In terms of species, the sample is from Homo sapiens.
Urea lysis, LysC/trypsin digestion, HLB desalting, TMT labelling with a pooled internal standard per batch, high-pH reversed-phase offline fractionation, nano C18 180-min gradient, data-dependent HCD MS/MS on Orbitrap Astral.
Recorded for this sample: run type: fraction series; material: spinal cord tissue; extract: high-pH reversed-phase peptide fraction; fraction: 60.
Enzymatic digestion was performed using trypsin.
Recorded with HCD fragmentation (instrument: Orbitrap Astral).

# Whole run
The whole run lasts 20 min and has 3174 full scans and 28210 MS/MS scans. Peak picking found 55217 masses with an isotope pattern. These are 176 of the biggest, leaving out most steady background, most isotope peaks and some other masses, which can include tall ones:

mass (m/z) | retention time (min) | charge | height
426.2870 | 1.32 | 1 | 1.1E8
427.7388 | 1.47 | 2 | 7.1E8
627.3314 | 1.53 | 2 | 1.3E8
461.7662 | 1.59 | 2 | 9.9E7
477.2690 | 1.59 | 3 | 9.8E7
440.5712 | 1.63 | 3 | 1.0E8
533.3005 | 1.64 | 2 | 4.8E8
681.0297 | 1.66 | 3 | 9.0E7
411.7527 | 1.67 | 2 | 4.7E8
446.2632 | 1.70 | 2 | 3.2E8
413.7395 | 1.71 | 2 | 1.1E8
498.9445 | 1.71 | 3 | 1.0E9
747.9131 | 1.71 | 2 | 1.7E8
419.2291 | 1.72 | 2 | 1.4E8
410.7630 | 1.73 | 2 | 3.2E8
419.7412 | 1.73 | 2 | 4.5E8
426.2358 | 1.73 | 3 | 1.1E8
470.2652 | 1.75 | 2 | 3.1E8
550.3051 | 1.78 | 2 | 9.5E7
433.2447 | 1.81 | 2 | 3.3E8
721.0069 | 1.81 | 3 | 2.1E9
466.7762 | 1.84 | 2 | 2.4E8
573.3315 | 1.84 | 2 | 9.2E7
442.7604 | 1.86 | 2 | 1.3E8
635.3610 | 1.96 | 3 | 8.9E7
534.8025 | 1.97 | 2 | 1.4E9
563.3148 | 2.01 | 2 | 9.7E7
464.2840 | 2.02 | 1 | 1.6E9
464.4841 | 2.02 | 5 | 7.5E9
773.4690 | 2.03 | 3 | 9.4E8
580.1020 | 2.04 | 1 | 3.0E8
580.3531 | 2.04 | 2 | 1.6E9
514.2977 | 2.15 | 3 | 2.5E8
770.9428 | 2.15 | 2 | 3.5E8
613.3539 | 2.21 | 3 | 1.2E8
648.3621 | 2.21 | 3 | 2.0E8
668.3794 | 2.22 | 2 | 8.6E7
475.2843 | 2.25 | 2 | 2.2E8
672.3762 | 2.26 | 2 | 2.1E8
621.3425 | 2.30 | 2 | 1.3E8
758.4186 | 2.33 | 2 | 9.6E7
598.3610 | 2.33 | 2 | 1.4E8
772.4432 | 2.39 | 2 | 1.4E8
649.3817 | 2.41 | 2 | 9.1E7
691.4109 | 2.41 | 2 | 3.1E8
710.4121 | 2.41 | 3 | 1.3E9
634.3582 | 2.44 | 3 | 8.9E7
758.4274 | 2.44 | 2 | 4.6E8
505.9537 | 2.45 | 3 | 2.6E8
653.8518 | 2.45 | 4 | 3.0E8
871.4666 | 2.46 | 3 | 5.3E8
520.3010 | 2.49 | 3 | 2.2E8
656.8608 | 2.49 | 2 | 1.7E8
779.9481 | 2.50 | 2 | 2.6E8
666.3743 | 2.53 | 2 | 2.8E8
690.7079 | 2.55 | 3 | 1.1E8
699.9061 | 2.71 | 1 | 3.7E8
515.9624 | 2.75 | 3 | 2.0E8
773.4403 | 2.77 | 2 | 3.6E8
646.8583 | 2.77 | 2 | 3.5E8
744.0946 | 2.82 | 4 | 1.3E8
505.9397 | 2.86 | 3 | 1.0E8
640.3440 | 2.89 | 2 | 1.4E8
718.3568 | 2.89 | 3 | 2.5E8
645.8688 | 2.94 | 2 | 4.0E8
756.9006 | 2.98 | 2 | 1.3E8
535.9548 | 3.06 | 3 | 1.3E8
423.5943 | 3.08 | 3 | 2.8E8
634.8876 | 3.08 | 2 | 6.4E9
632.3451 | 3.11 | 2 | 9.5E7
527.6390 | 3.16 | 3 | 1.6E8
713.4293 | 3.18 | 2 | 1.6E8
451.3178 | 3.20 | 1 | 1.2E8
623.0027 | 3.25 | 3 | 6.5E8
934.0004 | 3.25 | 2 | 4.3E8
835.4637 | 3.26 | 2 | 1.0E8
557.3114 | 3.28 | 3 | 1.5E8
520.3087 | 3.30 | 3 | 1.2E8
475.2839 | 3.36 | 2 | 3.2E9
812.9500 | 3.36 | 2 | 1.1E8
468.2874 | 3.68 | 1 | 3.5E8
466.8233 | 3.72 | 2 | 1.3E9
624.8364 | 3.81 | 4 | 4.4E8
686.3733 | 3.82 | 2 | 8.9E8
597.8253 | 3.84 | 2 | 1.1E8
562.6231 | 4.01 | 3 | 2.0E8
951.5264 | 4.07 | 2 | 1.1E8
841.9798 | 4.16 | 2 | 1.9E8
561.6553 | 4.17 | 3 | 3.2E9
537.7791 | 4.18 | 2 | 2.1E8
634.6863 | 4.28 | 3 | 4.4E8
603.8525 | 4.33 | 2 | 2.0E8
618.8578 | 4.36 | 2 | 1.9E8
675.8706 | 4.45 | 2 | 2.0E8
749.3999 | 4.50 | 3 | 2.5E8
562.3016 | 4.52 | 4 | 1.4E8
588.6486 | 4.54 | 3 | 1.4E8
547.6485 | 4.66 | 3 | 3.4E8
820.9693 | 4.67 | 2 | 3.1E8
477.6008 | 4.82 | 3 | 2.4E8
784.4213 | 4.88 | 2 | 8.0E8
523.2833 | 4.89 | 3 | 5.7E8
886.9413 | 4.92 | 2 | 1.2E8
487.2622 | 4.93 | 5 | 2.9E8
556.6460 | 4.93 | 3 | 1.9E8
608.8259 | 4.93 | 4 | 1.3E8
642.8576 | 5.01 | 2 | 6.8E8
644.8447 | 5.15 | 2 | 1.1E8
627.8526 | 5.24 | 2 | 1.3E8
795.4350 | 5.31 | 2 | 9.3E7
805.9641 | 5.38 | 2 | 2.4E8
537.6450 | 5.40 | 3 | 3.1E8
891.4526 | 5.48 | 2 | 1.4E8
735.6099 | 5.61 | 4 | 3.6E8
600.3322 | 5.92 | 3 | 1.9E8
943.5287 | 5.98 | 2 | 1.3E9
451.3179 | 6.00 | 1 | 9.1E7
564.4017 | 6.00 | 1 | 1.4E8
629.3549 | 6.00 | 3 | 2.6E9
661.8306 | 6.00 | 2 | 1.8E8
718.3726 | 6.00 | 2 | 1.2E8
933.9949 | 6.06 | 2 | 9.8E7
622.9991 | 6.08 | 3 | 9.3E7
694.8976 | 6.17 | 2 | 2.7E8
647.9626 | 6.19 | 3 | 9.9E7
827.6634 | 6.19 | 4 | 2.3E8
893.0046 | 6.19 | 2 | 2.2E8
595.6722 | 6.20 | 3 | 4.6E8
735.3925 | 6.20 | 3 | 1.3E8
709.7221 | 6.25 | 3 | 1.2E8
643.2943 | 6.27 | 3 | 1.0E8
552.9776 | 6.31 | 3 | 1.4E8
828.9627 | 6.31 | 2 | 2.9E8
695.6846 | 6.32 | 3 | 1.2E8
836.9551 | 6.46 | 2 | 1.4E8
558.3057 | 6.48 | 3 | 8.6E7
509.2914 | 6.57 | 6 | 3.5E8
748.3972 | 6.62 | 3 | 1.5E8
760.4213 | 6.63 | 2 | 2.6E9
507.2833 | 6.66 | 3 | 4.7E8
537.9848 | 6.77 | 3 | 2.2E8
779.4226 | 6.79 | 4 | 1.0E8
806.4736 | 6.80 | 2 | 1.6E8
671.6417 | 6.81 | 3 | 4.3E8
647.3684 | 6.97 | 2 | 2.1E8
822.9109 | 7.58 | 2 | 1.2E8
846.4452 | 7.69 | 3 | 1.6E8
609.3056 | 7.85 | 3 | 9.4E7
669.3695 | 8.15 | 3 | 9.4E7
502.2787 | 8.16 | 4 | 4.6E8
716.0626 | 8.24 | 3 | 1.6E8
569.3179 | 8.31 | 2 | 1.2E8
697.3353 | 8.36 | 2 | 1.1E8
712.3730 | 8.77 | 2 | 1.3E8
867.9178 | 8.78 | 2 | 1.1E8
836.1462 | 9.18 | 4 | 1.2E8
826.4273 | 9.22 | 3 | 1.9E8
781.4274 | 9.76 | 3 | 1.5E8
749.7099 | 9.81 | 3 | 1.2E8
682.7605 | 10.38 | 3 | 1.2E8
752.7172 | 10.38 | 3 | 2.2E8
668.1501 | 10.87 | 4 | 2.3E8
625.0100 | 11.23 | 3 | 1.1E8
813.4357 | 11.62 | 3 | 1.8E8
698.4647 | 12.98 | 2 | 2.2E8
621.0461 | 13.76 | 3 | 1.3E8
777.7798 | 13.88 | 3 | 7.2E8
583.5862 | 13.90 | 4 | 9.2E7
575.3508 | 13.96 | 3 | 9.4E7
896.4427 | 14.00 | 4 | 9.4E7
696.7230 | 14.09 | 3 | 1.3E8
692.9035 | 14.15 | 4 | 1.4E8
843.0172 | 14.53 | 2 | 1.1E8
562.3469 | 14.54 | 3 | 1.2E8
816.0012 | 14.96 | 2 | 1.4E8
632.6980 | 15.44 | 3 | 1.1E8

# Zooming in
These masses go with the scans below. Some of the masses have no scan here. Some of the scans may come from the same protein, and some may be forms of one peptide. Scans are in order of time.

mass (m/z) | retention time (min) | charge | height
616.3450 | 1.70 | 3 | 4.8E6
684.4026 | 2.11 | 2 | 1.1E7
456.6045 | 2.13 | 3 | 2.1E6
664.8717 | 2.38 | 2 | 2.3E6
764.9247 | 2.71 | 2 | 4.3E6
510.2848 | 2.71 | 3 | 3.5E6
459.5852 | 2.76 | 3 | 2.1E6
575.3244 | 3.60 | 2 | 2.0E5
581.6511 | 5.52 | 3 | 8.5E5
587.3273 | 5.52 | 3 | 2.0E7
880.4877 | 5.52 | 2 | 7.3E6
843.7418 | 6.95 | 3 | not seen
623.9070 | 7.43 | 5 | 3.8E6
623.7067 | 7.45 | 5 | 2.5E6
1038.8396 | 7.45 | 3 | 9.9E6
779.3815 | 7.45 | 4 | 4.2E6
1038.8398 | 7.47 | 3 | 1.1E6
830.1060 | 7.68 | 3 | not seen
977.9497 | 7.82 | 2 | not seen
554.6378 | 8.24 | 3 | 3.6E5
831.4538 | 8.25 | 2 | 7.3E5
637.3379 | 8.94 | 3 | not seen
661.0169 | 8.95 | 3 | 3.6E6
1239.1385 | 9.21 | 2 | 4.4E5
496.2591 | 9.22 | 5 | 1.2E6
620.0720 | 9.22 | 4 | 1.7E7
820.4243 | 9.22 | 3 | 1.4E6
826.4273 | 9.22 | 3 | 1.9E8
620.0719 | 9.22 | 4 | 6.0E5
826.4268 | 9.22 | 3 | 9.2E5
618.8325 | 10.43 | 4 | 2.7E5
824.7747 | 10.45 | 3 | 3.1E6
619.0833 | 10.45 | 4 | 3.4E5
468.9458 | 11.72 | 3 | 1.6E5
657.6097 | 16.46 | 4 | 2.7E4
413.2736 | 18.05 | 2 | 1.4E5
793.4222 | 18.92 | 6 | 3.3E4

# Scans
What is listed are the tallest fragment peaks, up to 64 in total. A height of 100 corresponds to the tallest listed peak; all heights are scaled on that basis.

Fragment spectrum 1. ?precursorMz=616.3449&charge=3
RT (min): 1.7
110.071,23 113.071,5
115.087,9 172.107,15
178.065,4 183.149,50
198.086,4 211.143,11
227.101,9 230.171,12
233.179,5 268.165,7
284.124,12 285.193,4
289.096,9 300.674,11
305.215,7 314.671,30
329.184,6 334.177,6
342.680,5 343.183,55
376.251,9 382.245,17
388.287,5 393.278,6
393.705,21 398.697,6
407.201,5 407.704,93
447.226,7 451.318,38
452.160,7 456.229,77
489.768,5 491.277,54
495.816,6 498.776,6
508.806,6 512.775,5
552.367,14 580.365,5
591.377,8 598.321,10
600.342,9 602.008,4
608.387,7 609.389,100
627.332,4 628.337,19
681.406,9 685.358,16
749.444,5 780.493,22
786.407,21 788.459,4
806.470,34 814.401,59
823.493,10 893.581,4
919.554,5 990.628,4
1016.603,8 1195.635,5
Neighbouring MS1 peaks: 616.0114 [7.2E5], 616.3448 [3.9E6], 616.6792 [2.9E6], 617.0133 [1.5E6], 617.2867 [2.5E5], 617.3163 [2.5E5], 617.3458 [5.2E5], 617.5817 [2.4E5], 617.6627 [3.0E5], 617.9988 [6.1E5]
Putative peptide: [+304.2071]-ADHGEPIGRGTK[+304.2071] picked at isotope +1 (probable)
Ion assignments:
mz,ion
110.07,immonium H
183.15,internal-PI-CO
211.14,internal-PI
227.10,internal-EP
268.17,internal-PIG
284.12,internal-GEP
305.22,tag ion
314.67,b(3)^2
334.18,b(4)-H2O^2
343.18,b(4)^2
376.25,b(1)
398.70,b(5)-H2O^2
407.70,b(5)^2
447.23,b(6)-H2O^2
451.32,y(1)
456.23,b(6)^2
491.28,b(2)
512.78,b(7)^2
552.37,y(2)
591.38,y(3)-H2O
600.34,a(3)
609.39,y(3)
628.34,b(3)
685.36,b(4)
786.41,a(5)
814.40,b(5)

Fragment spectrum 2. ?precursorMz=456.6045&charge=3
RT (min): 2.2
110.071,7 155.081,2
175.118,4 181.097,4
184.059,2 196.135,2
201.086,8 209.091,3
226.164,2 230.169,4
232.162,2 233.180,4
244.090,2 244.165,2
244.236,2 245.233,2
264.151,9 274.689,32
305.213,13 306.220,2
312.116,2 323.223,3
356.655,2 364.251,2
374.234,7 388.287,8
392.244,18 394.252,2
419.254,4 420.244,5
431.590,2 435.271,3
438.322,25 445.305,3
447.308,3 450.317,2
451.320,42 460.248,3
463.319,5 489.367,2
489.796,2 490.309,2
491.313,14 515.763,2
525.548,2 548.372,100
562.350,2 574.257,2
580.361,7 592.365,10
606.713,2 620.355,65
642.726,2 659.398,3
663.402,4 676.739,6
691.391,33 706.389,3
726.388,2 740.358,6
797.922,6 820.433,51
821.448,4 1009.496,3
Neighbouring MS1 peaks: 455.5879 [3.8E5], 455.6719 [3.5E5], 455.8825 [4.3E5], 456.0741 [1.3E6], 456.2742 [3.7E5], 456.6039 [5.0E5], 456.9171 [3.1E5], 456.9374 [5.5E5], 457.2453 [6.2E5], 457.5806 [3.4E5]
Putative peptide: [+304.2071]-SVEAEPK[+304.2071] (probable)
Ion assignments:
mz,ion
201.09,internal-EA
226.16,y(1)^2
274.69,y(2)^2
305.21,tag ion
364.25,a(1)
392.24,b(1)
451.32,y(1)
463.32,a(2)
491.31,b(2)
548.37,y(2)
592.37,a(3)
620.36,b(3)
659.40,y(3)-H2O
663.40,a(4)
691.39,b(4)
820.43,b(5)

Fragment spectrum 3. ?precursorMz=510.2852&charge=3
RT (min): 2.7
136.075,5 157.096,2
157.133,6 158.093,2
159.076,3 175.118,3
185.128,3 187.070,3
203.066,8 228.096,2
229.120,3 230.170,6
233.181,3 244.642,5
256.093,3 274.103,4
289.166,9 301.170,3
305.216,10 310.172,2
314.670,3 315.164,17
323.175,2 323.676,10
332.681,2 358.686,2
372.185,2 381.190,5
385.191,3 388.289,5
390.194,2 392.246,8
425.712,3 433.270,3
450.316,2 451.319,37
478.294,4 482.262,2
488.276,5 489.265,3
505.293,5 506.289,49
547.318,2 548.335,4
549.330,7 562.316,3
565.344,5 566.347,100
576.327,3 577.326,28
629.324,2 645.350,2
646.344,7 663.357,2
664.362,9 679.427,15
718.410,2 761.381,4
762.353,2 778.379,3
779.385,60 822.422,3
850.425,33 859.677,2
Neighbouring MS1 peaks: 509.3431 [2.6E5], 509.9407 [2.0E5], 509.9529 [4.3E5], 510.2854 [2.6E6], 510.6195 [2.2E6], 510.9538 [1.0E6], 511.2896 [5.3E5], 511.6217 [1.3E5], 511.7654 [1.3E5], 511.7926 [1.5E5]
Putative peptide: [+304.2071]-SNASDALDK[+304.2071] (secure)
Ion assignments:
mz,ion
157.13,internal-AL-CO
159.08,internal-AS
185.13,internal-AL
187.07,internal-DA
203.07,internal-SD
229.12,internal-LD
256.09,internal-ASD-H2O
274.10,internal-ASD
305.22,tag ion
392.25,b(1)
451.32,y(1)
478.29,a(2)
488.28,b(2)-H2O
489.27,b(2)-NH3
506.29,b(2)
548.34,y(2)-H2O
549.33,a(3)
566.35,y(2)
577.33,b(3)
646.34,b(4)-H2O
664.36,b(4)
679.43,y(3)
761.38,b(5)-H2O
762.35,b(5)-NH3
779.39,b(5)
822.42,a(6)
850.43,b(6)

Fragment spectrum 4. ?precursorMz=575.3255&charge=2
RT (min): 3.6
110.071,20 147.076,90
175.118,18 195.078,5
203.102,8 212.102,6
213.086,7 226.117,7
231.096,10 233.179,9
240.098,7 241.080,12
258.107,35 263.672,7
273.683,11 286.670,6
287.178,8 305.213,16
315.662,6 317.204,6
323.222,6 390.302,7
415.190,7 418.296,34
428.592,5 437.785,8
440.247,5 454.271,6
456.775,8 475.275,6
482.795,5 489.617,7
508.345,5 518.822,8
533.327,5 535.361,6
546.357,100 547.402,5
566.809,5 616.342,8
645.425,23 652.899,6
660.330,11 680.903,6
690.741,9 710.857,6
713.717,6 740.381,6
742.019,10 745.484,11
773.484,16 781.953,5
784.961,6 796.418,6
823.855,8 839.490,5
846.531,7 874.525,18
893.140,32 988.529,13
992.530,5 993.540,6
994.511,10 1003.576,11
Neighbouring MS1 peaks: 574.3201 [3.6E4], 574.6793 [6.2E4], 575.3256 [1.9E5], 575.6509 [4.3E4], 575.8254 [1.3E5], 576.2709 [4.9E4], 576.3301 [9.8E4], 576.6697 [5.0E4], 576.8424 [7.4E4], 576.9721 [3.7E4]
Putative peptide: [+304.2071]-IQVQTEQ (favoured)
Ion assignments:
mz,ion
147.08,y(1)
203.10,internal-TE-CO
213.09,internal-TE-H2O
231.10,internal-TE
258.11,y(2)-H2O
305.21,tag ion
390.30,a(1)
418.30,b(1)
546.36,b(2)
566.81,prec-NH3^2
645.43,b(3)
745.48,a(4)
773.48,b(4)
846.53,a(5)
874.53,b(5)
1003.58,b(6)

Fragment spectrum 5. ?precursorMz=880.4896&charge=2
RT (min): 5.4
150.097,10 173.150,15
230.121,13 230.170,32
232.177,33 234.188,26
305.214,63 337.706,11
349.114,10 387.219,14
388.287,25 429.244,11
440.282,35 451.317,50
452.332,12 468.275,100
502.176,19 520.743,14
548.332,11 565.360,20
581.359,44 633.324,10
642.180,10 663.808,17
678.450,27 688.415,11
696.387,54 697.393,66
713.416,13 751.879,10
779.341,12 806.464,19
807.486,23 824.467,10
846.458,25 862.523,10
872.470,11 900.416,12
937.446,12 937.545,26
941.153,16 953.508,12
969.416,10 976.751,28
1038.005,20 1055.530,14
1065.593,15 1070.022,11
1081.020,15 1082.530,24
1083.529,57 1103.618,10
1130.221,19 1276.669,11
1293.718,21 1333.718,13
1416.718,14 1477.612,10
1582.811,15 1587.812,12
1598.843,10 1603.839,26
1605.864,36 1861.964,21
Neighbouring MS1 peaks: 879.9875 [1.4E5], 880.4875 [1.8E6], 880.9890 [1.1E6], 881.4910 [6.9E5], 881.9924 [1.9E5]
Putative peptide: [+304.2071]-YIDQEELNK[+304.2071] (secure)
Ion assignments:
mz,ion
305.21,tag ion
440.28,a(1)
451.32,y(1)
468.28,b(1)
502.18,internal-DQEE
548.33,y(2)-NH3
565.36,y(2)
581.36,b(2)
678.45,y(3)
696.39,b(3)
807.49,y(4)
1082.53,b(6)

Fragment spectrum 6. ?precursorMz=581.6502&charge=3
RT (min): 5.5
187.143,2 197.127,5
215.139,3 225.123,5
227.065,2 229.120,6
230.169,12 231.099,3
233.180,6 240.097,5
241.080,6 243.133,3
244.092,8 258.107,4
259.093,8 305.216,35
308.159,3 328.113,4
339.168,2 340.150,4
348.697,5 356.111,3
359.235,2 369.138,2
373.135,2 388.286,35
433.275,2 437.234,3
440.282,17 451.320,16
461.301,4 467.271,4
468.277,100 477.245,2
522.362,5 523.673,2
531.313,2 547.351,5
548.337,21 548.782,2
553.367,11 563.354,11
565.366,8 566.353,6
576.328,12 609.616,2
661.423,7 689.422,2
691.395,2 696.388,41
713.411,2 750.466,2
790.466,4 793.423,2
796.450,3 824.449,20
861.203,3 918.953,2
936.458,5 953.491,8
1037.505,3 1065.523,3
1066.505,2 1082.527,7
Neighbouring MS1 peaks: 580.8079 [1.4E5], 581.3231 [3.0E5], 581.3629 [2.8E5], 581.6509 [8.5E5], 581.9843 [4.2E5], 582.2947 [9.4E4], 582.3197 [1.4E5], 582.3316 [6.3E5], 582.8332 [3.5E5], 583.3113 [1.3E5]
Relative to scan 5, this peptide measures about 17.04 Da lighter. Recurring here: that scan's b(1), b(3), b(6) and y(1). Moved by the same mass: scan 5's y(2) to 548.34, y(3) to 661.42, y(4) to 790.47.
Putative peptide: [+304.2071]-YIDQEELN[-17.0265]K[+304.2071] (favoured)
Ion assignments:
mz,ion
215.14,internal-EL-CO
225.12,internal-EL-H2O
229.12,internal-ID
231.10,internal-EE-CO
240.10,internal-QE-H2O
241.08,internal-EE-H2O
243.13,internal-EL
244.09,internal-DQ
258.11,internal-QE
259.09,internal-EE
305.22,tag ion
340.15,internal-ELN[-17.0265]
373.14,internal-DQE
440.28,a(1)
451.32,y(1)
468.28,b(1)
531.31,y(2)-NH3
548.34,y(2)
553.37,a(2)
563.35,b(2)-H2O
661.42,y(3)
696.39,b(3)
790.47,y(4)
796.45,a(4)
824.45,b(4)
936.46,b(5)-NH3
953.49,b(5)
1065.52,b(6)-NH3
1082.53,b(6)

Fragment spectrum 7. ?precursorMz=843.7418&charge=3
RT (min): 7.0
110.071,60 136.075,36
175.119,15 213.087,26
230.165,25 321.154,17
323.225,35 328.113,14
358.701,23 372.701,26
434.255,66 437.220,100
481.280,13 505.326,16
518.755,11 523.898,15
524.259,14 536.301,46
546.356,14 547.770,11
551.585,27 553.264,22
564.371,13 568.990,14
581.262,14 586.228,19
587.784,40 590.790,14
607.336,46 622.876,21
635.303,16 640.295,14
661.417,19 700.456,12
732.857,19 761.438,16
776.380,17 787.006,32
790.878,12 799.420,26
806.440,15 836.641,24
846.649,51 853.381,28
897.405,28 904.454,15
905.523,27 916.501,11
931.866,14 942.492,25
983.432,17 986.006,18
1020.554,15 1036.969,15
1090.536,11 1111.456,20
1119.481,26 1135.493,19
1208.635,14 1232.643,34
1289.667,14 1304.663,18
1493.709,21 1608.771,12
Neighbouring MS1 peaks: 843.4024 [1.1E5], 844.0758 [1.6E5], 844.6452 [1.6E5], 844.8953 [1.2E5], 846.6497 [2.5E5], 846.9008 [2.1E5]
Putative peptide: [+304.2071]-SGSAHEYSSSPDDAIFQSLAR (probable)
Ion assignments:
mz,ion
110.07,immonium H
136.08,immonium Y
175.12,y(1)
328.11,internal-PDD
372.70,b(5)^2
437.22,b(6)^2
518.76,b(7)^2
536.30,b(3)
553.26,b(8)-H2O^2
607.34,b(4)
640.30,b(10)-H2O^2
905.52,y(8)
1020.55,y(9)
1232.64,y(11)
1493.71,y(14)

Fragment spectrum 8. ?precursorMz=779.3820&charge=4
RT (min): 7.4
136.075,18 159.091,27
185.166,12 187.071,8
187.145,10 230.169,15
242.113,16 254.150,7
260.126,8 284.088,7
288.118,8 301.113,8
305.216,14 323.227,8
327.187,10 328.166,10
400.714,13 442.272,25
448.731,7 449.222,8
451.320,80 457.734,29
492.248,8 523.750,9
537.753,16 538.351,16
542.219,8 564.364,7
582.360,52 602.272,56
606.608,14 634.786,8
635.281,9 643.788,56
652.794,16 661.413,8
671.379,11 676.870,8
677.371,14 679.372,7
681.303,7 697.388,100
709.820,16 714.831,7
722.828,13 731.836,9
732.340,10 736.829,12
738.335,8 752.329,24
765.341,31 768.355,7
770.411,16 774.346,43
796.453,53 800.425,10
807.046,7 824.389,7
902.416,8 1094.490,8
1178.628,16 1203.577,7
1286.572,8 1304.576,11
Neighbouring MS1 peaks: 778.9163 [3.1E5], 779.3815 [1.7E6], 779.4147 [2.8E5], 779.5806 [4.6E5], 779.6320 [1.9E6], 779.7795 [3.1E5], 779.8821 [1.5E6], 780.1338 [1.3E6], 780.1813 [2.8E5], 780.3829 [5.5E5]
Putative peptide: [+304.2071]-HTQENC[+57.0215]ETWGVNGETGTLVDMK[+304.2071] (secure)
Ion assignments:
mz,ion
159.09,immonium W
187.07,internal-GE
288.12,internal-GET
301.11,internal-NGE
305.22,tag ion
327.19,b(3)-H2O^2
400.71,b(4)^2
442.27,b(1)
448.73,b(5)-H2O^2
449.22,b(5)-NH3^2
451.32,y(1)
457.73,b(5)^2
537.75,b(6)^2
582.36,y(2)
602.27,b(7)^2
643.79,b(8)-H2O^2
652.79,b(8)^2
671.38,b(3)
679.37,y(3)-H2O
697.39,y(3)
736.83,b(9)-H2O^2
765.34,b(10)-H2O^2
774.35,b(10)^2
796.45,y(4)
800.43,b(4)
1094.49,b(17)-H2O^2
1286.57,b(8)-H2O
1304.58,b(8)

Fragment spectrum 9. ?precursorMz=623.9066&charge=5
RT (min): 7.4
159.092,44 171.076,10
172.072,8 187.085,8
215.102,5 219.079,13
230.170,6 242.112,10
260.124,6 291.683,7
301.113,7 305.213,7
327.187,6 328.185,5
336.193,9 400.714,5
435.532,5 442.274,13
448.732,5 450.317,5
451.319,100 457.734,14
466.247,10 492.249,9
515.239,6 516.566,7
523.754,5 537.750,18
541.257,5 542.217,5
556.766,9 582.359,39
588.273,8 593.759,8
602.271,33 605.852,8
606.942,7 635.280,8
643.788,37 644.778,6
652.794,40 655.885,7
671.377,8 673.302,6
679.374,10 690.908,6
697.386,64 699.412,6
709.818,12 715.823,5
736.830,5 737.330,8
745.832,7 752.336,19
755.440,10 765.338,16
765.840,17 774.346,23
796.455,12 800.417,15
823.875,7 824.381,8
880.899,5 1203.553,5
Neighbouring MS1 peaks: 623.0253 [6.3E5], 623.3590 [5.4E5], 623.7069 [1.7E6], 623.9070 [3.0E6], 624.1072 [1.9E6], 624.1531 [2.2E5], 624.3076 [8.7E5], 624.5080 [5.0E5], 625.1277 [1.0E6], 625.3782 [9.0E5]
Putative peptide: [+304.2071]-HTQENC[+57.0215]ETWGVNGETGTLVDMK[+304.2071] picked at isotope +1 (secure)
Ion assignments:
mz,ion
159.09,immonium W
172.07,internal-NG
215.10,internal-VD
242.11,internal-TGT-H2O
260.12,internal-TGT
291.68,y(2)^2
301.11,internal-NGE
305.21,tag ion
327.19,b(3)-H2O^2
328.19,internal-LVD
336.19,b(3)^2
400.71,b(4)^2
442.27,b(1)
448.73,b(5)-H2O^2
451.32,y(1)
457.73,b(5)^2
537.75,b(6)^2
582.36,y(2)
593.76,b(7)-NH3^2
602.27,b(7)^2
643.79,b(8)-H2O^2
652.79,b(8)^2
671.38,b(3)
679.37,y(3)-H2O
697.39,y(3)
736.83,b(9)-H2O^2
737.33,b(9)-H2O^2 isotope
745.83,b(9)^2
765.34,b(10)-H2O^2
765.84,b(10)-H2O^2 isotope
774.35,b(10)^2
796.46,y(4)
800.42,b(4)
823.88,b(11)^2
824.38,b(11)^2 isotope
880.90,b(12)^2

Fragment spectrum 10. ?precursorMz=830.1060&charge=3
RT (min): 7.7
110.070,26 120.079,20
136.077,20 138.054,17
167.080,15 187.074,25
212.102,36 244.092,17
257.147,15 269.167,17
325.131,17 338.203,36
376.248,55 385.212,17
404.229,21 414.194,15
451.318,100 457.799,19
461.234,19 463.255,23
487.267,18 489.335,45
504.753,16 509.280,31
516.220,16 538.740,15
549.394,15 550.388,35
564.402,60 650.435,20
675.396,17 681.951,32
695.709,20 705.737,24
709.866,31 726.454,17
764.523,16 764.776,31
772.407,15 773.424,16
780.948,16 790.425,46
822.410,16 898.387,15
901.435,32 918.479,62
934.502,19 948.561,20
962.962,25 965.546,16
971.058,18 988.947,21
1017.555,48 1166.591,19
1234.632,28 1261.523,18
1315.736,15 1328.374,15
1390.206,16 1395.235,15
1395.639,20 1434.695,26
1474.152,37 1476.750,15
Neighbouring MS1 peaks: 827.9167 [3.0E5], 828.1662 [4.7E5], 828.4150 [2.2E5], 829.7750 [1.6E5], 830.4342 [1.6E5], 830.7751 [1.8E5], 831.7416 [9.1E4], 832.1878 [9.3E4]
Putative peptide: [+304.2071]-ALGEDQVAETSAM[+15.9949]SDVLK[+304.2071] (secure)
Ion assignments:
mz,ion
376.25,b(1)
414.19,internal-DQVA
451.32,y(1)
489.34,b(2)
564.40,y(2)
675.40,b(4)
772.41,b(5)-H2O
790.43,b(5)
918.48,b(6)
948.56,y(6)-CH4SO
962.96,y(15)-H2O^2
1017.56,b(7)
1476.75,b(12)

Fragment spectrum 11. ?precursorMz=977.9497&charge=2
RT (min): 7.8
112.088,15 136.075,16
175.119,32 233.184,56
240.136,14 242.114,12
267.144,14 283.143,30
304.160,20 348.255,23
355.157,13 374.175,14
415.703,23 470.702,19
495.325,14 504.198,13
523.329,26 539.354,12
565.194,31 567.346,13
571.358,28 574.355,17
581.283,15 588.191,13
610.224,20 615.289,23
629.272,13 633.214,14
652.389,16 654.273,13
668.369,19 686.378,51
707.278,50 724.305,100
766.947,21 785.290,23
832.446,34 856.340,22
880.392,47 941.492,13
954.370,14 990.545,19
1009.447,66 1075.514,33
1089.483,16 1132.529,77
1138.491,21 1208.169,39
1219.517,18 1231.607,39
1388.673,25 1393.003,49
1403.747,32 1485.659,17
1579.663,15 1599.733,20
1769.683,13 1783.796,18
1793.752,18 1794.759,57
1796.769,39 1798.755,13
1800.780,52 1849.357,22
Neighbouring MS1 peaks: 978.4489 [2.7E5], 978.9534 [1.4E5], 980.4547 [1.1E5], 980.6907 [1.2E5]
Putative peptide: [+304.2071]-AFYMEEGVPYC[+57.0215]ER (secure)
Ion assignments:
mz,ion
112.09,immonium R-NH3
136.08,immonium Y
175.12,y(1)
304.16,y(2)
348.26,a(1)
495.33,a(2)
523.33,b(2)
610.22,y(4)-NH3
668.37,b(3)-H2O
686.38,b(3)
707.28,y(5)-NH3
724.31,y(5)
880.39,y(7)
1009.45,y(8)
1075.51,b(6)
1132.53,b(7)
1138.49,y(9)
1231.61,b(8)
1579.66,y(12)

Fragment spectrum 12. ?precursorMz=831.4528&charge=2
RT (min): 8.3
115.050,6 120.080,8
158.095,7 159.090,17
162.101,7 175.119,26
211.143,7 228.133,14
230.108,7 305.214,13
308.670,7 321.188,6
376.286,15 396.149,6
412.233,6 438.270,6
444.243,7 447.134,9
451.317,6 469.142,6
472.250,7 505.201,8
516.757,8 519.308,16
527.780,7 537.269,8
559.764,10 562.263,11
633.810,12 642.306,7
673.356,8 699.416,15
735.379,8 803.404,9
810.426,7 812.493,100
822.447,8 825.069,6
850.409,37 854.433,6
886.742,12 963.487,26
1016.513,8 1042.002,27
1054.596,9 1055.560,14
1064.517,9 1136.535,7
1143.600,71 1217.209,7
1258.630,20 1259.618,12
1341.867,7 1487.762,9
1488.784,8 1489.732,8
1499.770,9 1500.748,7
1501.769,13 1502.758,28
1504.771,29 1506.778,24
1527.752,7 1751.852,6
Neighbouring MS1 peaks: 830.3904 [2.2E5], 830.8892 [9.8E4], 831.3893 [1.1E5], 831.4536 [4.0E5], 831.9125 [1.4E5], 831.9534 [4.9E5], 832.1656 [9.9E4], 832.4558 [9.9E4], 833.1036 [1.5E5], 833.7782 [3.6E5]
Putative peptide: [+304.2071]-VDSEDLPLNISR (probable)
Ion assignments:
mz,ion
158.10,y(1)-NH3
175.12,y(1)
211.14,internal-LP
228.13,internal-LN
305.21,tag ion
376.29,a(1)
438.27,internal-LPLN
447.13,internal-DSED
472.25,y(4)-NH3
519.31,b(2)
699.42,y(6)
735.38,b(4)
812.49,y(7)
822.45,prec-H2O^2
850.41,b(5)
963.49,b(6)
1143.60,y(10)
1258.63,y(11)
1487.76,b(11)

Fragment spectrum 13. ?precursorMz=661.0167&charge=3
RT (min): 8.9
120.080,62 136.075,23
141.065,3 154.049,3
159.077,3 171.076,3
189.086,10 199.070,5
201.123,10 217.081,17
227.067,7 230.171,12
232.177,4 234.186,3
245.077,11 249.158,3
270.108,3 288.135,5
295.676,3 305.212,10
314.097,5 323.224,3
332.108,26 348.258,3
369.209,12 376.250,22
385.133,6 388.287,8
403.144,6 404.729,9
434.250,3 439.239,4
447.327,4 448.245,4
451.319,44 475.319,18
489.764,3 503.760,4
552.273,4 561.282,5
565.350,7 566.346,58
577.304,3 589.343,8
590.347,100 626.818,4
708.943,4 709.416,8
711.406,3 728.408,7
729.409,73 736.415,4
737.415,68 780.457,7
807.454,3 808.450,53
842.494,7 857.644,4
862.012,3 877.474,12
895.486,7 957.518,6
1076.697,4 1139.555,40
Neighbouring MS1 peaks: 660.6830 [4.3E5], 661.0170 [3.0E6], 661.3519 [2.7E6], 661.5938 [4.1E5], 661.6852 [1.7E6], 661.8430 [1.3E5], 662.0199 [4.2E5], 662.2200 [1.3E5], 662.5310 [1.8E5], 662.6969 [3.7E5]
Putative peptide: [+304.2071]-AVDFASEDIYDK[+304.2071] (secure)
Ion assignments:
mz,ion
120.08,immonium F
136.08,immonium Y
141.07,internal-AS-H2O
159.08,internal-AS
189.09,internal-SE-CO
199.07,internal-SE-H2O
217.08,internal-SE
227.07,internal-ED-H2O
245.08,internal-ED
305.21,tag ion
314.10,internal-SED-H2O
332.11,internal-SED
348.26,a(1)
376.25,b(1)
403.14,internal-ASED
447.33,a(2)
451.32,y(1)
475.32,b(2)
566.35,y(2)
590.35,b(3)
709.42,a(4)
729.41,y(3)
737.42,b(4)
780.46,a(5)
808.45,b(5)
842.49,y(4)
877.47,b(6)-H2O
895.49,b(6)
957.52,y(5)
1139.56,b(8)

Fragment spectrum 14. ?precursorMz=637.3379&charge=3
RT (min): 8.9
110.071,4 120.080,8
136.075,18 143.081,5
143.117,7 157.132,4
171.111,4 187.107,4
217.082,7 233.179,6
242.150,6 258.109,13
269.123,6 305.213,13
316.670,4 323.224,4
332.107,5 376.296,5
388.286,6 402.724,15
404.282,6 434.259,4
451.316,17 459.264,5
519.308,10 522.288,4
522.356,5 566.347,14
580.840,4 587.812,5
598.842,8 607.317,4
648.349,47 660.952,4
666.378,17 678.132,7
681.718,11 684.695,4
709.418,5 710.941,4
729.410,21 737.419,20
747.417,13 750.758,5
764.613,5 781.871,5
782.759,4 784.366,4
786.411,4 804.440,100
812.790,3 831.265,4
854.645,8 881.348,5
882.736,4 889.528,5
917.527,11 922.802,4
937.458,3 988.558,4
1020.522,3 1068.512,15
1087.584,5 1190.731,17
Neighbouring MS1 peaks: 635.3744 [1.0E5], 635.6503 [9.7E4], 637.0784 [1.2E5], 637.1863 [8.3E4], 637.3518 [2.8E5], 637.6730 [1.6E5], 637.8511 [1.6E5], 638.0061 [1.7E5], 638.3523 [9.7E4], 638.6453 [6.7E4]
Against scan 13, this peptide measures about 71.04 Da lighter. The peaks in common include that scan's y(1), y(2) and y(3). Shifted by that mass: that scan's b(2) to 404.28 (b(1) here), b(3) to 519.31 (b(2) here), b(4) to 666.38 (b(3) here), b(5) to 737.42 (b(4) here), b(8) to 1068.51 (b(7) here).
Putative peptide: [+304.2071]-VDFASEDIYDK[+304.2071] (secure)
Ion assignments:
mz,ion
120.08,immonium F
136.08,immonium Y
305.21,tag ion
332.11,internal-SED
404.28,b(1)
451.32,y(1)
519.31,b(2)
566.35,y(2)
666.38,b(3)
709.42,a(4)
729.41,y(3)
737.42,b(4)
1068.51,b(7)

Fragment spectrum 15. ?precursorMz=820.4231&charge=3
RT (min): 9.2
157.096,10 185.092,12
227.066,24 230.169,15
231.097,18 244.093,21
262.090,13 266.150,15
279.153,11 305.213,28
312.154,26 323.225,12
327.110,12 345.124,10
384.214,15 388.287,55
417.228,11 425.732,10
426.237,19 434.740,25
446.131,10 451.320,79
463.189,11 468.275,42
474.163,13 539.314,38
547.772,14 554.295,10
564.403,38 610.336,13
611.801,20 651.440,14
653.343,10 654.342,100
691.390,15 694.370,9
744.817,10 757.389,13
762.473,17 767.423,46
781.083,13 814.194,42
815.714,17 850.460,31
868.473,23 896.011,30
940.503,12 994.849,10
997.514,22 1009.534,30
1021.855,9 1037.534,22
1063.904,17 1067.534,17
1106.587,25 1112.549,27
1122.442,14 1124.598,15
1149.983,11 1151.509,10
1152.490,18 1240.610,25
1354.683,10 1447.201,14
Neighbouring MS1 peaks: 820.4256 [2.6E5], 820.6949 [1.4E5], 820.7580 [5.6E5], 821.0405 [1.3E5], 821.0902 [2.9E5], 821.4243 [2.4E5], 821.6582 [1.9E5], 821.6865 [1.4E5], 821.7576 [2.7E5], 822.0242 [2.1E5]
Putative peptide: [+304.2071]-YADLTEDQLPS[-18.0106]C[+57.0215]ESLK[+304.2071] (favoured); [+304.2071]-YADLTEDQLPSC[+57.0215]E[-18.0106]SLK[+304.2071] (outside chance)
Ion assignments for the leading candidate:
mz,ion
231.10,internal-TE
244.09,internal-DQ
305.21,tag ion
327.11,internal-PS[-18.0106]C[+57.0215]
446.13,internal-S[-18.0106]C[+57.0215]ES
451.32,y(1)
468.28,b(1)
539.31,b(2)
564.40,y(2)
610.34,y(8)^2
651.44,y(3)
654.34,b(3)
762.47,y(4)-H2O
767.42,b(4)
850.46,b(5)-H2O
868.47,b(5)
940.50,y(5)
997.51,b(6)
1009.53,y(6)
1106.59,y(7)
1112.55,b(7)
1240.61,b(8)

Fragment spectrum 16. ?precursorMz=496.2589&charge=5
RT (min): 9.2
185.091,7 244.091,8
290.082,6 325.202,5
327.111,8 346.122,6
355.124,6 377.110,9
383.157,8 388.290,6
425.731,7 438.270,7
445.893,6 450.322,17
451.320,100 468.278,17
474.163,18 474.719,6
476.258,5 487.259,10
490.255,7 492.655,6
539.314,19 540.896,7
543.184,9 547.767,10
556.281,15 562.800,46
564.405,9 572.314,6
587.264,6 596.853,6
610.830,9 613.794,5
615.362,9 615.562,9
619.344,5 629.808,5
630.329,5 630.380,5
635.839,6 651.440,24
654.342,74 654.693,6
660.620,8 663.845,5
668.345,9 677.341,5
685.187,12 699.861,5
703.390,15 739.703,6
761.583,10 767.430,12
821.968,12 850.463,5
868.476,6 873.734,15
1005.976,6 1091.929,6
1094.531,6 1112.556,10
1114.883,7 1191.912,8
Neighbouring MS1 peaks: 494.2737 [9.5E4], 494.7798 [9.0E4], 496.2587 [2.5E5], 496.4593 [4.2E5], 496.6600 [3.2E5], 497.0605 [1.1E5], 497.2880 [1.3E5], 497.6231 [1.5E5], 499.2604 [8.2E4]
Putative peptide: [+304.2071]-YADLTEDQLPSC[+57.0215]ESLK[+304.2071] (secure)
Ion assignments:
mz,ion
185.09,internal-PS
290.08,internal-C[+57.0215]E
451.32,y(1)
468.28,b(1)
474.16,internal-PSC[+57.0215]E
492.66,prec-H2O^5
539.31,b(2)
562.80,y(7)^2
564.41,y(2)
610.83,y(8)-NH3^2
619.34,y(8)^2
651.44,y(3)
654.34,b(3)
767.43,b(4)
850.46,b(5)-H2O
868.48,b(5)
1094.53,b(7)-H2O
1112.56,b(7)

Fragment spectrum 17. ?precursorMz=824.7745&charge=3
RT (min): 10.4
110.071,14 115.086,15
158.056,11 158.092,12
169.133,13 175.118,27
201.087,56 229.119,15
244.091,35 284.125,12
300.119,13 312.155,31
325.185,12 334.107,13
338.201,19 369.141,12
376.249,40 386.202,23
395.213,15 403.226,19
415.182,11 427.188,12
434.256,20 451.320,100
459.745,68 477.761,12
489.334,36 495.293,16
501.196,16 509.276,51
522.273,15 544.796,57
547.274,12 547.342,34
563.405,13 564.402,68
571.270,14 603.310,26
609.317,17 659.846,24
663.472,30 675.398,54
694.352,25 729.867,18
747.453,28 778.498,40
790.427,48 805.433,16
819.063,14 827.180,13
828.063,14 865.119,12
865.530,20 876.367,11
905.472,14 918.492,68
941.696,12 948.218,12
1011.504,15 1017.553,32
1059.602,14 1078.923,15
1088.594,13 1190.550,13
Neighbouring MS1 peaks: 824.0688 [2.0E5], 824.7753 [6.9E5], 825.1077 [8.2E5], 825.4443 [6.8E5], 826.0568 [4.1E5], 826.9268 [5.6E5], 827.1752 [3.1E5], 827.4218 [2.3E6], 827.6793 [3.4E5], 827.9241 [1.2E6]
Compared with scan 10, the neutral mass is about 15.99 Da lighter. The peaks in common include that scan's b(1), b(2), b(4), b(5), b(6), b(7), y(1) and y(2).
Putative peptide: [+304.2071]-ALGEDQVAETSAMSDVLK[+304.2071] (secure)
Ion assignments:
mz,ion
334.11,internal-MSD
376.25,b(1)
415.18,internal-LGED
451.32,y(1)
489.33,b(2)
564.40,y(2)
663.47,y(3)
675.40,b(4)
778.50,y(4)
790.43,b(5)
865.53,y(5)
918.49,b(6)
1017.55,b(7)
1088.59,b(8)

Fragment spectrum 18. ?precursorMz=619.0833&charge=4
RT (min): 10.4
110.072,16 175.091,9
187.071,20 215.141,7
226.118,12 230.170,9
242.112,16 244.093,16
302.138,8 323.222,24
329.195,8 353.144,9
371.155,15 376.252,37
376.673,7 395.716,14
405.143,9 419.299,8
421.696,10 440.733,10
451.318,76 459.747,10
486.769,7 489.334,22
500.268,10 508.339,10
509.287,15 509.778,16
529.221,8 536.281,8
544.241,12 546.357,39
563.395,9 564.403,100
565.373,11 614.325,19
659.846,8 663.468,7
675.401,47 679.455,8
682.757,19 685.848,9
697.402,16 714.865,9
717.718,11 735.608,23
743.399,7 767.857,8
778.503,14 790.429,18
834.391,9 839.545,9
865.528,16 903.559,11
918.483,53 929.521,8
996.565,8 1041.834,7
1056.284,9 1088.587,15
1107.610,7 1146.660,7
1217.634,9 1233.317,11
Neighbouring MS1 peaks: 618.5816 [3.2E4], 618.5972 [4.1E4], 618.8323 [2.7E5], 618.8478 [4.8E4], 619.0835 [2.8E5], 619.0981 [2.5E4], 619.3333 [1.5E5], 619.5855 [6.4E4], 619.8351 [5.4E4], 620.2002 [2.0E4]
Putative peptide: [+304.2071]-ALGEDQVAETSAMSDVLK[+304.2071] picked at isotope +1 (secure)
Ion assignments:
mz,ion
187.07,internal-GE
244.09,internal-DQ
376.25,b(1)
405.14,internal-AMSD
451.32,y(1)
489.33,b(2)
546.36,b(3)
564.40,y(2)
614.33,prec-H2O^4
663.47,y(3)
675.40,b(4)
778.50,y(4)
790.43,b(5)
865.53,y(5)
918.48,b(6)
996.57,y(6)
1088.59,b(8)
1217.63,b(9)

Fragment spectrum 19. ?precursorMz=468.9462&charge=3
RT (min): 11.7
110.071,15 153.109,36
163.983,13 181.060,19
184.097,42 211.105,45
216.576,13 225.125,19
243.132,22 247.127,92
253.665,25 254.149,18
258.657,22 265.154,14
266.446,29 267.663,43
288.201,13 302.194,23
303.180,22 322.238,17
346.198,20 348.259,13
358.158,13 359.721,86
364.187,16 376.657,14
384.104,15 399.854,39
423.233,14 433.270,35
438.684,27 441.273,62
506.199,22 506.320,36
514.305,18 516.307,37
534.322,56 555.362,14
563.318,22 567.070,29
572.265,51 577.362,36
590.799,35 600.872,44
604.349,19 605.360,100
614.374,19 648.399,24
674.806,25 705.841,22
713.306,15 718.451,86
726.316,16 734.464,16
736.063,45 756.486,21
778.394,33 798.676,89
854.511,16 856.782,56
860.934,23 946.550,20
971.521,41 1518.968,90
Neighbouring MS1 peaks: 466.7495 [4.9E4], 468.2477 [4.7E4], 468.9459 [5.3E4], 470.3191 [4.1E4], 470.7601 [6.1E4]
Putative peptide: unidentified

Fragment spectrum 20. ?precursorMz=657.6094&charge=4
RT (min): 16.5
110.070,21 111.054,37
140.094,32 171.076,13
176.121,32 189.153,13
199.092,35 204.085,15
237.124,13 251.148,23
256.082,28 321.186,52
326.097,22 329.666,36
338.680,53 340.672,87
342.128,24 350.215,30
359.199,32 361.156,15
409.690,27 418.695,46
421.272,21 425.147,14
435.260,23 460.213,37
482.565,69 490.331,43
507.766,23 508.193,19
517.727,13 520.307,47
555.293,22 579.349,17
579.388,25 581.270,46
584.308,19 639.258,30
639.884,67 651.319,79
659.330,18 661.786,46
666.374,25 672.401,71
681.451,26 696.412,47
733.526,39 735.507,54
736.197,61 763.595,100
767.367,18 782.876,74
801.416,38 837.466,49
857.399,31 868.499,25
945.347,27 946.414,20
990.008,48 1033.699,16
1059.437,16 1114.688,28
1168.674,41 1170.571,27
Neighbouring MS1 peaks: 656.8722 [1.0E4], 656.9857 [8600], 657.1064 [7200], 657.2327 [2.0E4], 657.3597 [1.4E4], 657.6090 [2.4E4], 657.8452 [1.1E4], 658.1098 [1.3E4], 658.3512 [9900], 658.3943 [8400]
Putative peptide: no confident match

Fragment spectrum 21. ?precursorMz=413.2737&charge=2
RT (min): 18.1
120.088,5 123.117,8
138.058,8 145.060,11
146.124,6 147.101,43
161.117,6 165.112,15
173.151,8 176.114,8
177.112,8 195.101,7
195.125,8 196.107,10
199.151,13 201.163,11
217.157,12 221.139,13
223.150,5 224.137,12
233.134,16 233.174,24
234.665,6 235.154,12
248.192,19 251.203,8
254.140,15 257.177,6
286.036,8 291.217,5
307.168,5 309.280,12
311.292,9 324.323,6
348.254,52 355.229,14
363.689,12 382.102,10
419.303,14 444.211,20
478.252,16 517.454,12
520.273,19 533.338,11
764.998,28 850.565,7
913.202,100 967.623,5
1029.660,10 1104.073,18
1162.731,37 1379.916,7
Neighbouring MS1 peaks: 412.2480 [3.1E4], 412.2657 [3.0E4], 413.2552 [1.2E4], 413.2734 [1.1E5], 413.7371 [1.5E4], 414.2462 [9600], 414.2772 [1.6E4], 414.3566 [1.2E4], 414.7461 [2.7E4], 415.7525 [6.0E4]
Putative peptide: unassigned

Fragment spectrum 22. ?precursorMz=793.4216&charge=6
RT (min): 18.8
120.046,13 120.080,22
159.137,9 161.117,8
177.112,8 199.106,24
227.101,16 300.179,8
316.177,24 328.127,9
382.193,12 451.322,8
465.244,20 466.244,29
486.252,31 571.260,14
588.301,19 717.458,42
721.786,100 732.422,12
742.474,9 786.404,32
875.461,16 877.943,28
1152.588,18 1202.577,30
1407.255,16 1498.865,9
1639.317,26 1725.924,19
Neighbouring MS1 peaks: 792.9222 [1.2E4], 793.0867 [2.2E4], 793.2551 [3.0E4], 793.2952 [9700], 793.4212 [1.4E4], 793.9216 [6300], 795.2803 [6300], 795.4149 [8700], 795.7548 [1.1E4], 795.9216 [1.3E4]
Putative peptide: unknown

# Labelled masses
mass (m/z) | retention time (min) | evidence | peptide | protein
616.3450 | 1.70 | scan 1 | [+304.2071]-ADHGEPIGRGTK[+304.2071] picked at isotope +1 | HSP90AB1 (or a close relative)
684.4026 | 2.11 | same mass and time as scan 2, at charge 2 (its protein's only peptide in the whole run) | [+304.2071]-SVEAEPK[+304.2071] | OSBPL1A (rests on one peptide)
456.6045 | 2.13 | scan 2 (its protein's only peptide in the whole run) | [+304.2071]-SVEAEPK[+304.2071] | OSBPL1A (rests on one peptide)
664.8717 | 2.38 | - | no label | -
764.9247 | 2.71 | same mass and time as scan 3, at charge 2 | [+304.2071]-SNASDALDK[+304.2071] | HSP90AB1 (or a close relative)
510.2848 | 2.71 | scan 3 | [+304.2071]-SNASDALDK[+304.2071] | HSP90AB1 (or a close relative)
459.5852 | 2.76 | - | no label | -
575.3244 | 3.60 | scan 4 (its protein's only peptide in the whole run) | [+304.2071]-IQVQTEQ (uncertain) | ATRN (or a close relative), if the peptide is right (rests on one peptide)
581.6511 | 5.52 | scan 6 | [+304.2071]-YIDQEELN[-17.0265]K[+304.2071] (uncertain) | HSP90AB1 (or a close relative), if the peptide is right
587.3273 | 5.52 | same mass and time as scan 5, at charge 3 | [+304.2071]-YIDQEELNK[+304.2071] | HSP90AB1 (or a close relative)
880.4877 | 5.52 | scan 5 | [+304.2071]-YIDQEELNK[+304.2071] | HSP90AB1 (or a close relative)
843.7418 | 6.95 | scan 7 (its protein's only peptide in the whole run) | [+304.2071]-SGSAHEYSSSPDDAIFQSLAR | CPE (rests on one peptide)
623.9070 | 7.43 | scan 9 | [+304.2071]-HTQENC[+57.0215]ETWGVNGETGTLVDMK[+304.2071] picked at isotope +1 | CCT3
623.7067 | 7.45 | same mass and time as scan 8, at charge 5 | [+304.2071]-HTQENC[+57.0215]ETWGVNGETGTLVDMK[+304.2071] | CCT3
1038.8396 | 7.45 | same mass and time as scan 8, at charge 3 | [+304.2071]-HTQENC[+57.0215]ETWGVNGETGTLVDMK[+304.2071] | CCT3
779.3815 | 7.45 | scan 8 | [+304.2071]-HTQENC[+57.0215]ETWGVNGETGTLVDMK[+304.2071] | CCT3
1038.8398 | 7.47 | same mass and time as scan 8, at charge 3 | [+304.2071]-HTQENC[+57.0215]ETWGVNGETGTLVDMK[+304.2071] | CCT3
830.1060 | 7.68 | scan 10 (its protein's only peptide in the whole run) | [+304.2071]-ALGEDQVAETSAM[+15.9949]SDVLK[+304.2071] | C2CD2 (rests on one peptide)
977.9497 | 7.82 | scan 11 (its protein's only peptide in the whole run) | [+304.2071]-AFYMEEGVPYC[+57.0215]ER | PDLIM7 (rests on one peptide)
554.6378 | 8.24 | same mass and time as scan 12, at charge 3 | [+304.2071]-VDSEDLPLNISR | HSP90AB1 (or a close relative)
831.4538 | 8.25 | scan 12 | [+304.2071]-VDSEDLPLNISR | HSP90AB1 (or a close relative)
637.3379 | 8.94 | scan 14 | [+304.2071]-VDFASEDIYDK[+304.2071] | HSD17B12
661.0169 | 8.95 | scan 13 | [+304.2071]-AVDFASEDIYDK[+304.2071] | HSD17B12
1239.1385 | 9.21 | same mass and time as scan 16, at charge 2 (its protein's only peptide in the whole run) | [+304.2071]-YADLTEDQLPSC[+57.0215]ESLK[+304.2071] | PGAM1 (rests on one peptide)
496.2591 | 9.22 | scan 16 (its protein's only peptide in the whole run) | [+304.2071]-YADLTEDQLPSC[+57.0215]ESLK[+304.2071] | PGAM1 (rests on one peptide)
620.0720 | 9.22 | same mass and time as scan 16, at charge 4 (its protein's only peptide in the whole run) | [+304.2071]-YADLTEDQLPSC[+57.0215]ESLK[+304.2071] | PGAM1 (rests on one peptide)
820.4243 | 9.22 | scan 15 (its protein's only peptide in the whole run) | [+304.2071]-YADLTEDQLPS[-18.0106]C[+57.0215]ESLK[+304.2071] (site uncertain) | PGAM1 (rests on one peptide)
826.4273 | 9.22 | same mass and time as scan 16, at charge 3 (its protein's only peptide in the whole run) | [+304.2071]-YADLTEDQLPSC[+57.0215]ESLK[+304.2071] | PGAM1 (rests on one peptide)
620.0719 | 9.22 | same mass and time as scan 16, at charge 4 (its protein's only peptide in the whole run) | [+304.2071]-YADLTEDQLPSC[+57.0215]ESLK[+304.2071] | PGAM1 (rests on one peptide)
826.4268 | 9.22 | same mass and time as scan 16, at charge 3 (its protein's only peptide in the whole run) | [+304.2071]-YADLTEDQLPSC[+57.0215]ESLK[+304.2071] | PGAM1 (rests on one peptide)
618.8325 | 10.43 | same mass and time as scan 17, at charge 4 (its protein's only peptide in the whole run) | [+304.2071]-ALGEDQVAETSAMSDVLK[+304.2071] | C2CD2 (rests on one peptide)
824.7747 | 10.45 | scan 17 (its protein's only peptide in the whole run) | [+304.2071]-ALGEDQVAETSAMSDVLK[+304.2071] | C2CD2 (rests on one peptide)
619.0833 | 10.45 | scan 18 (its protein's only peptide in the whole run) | [+304.2071]-ALGEDQVAETSAMSDVLK[+304.2071] picked at isotope +1 | C2CD2 (rests on one peptide)
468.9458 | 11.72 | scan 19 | no label | -
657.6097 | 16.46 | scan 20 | no label | -
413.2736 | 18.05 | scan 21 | no label | -
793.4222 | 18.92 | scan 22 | no label | -

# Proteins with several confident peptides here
- Scans 1, 3, 5 and 12: 4 peptides of Heat shock protein HSP 90-beta (HSP90AB1, P08238). These scans cover residues 45-53, 169-180, 276-284 and 381-392 of its 724 residues. Each could also come from a close relative. Scan 6 may belong here too.
- Scans 13 and 14: 2 peptides of Very-long-chain 3-oxoacyl-CoA reductase (HSD17B12, Q53GQ0). These scans cover residues 106-117 of its 312 residues.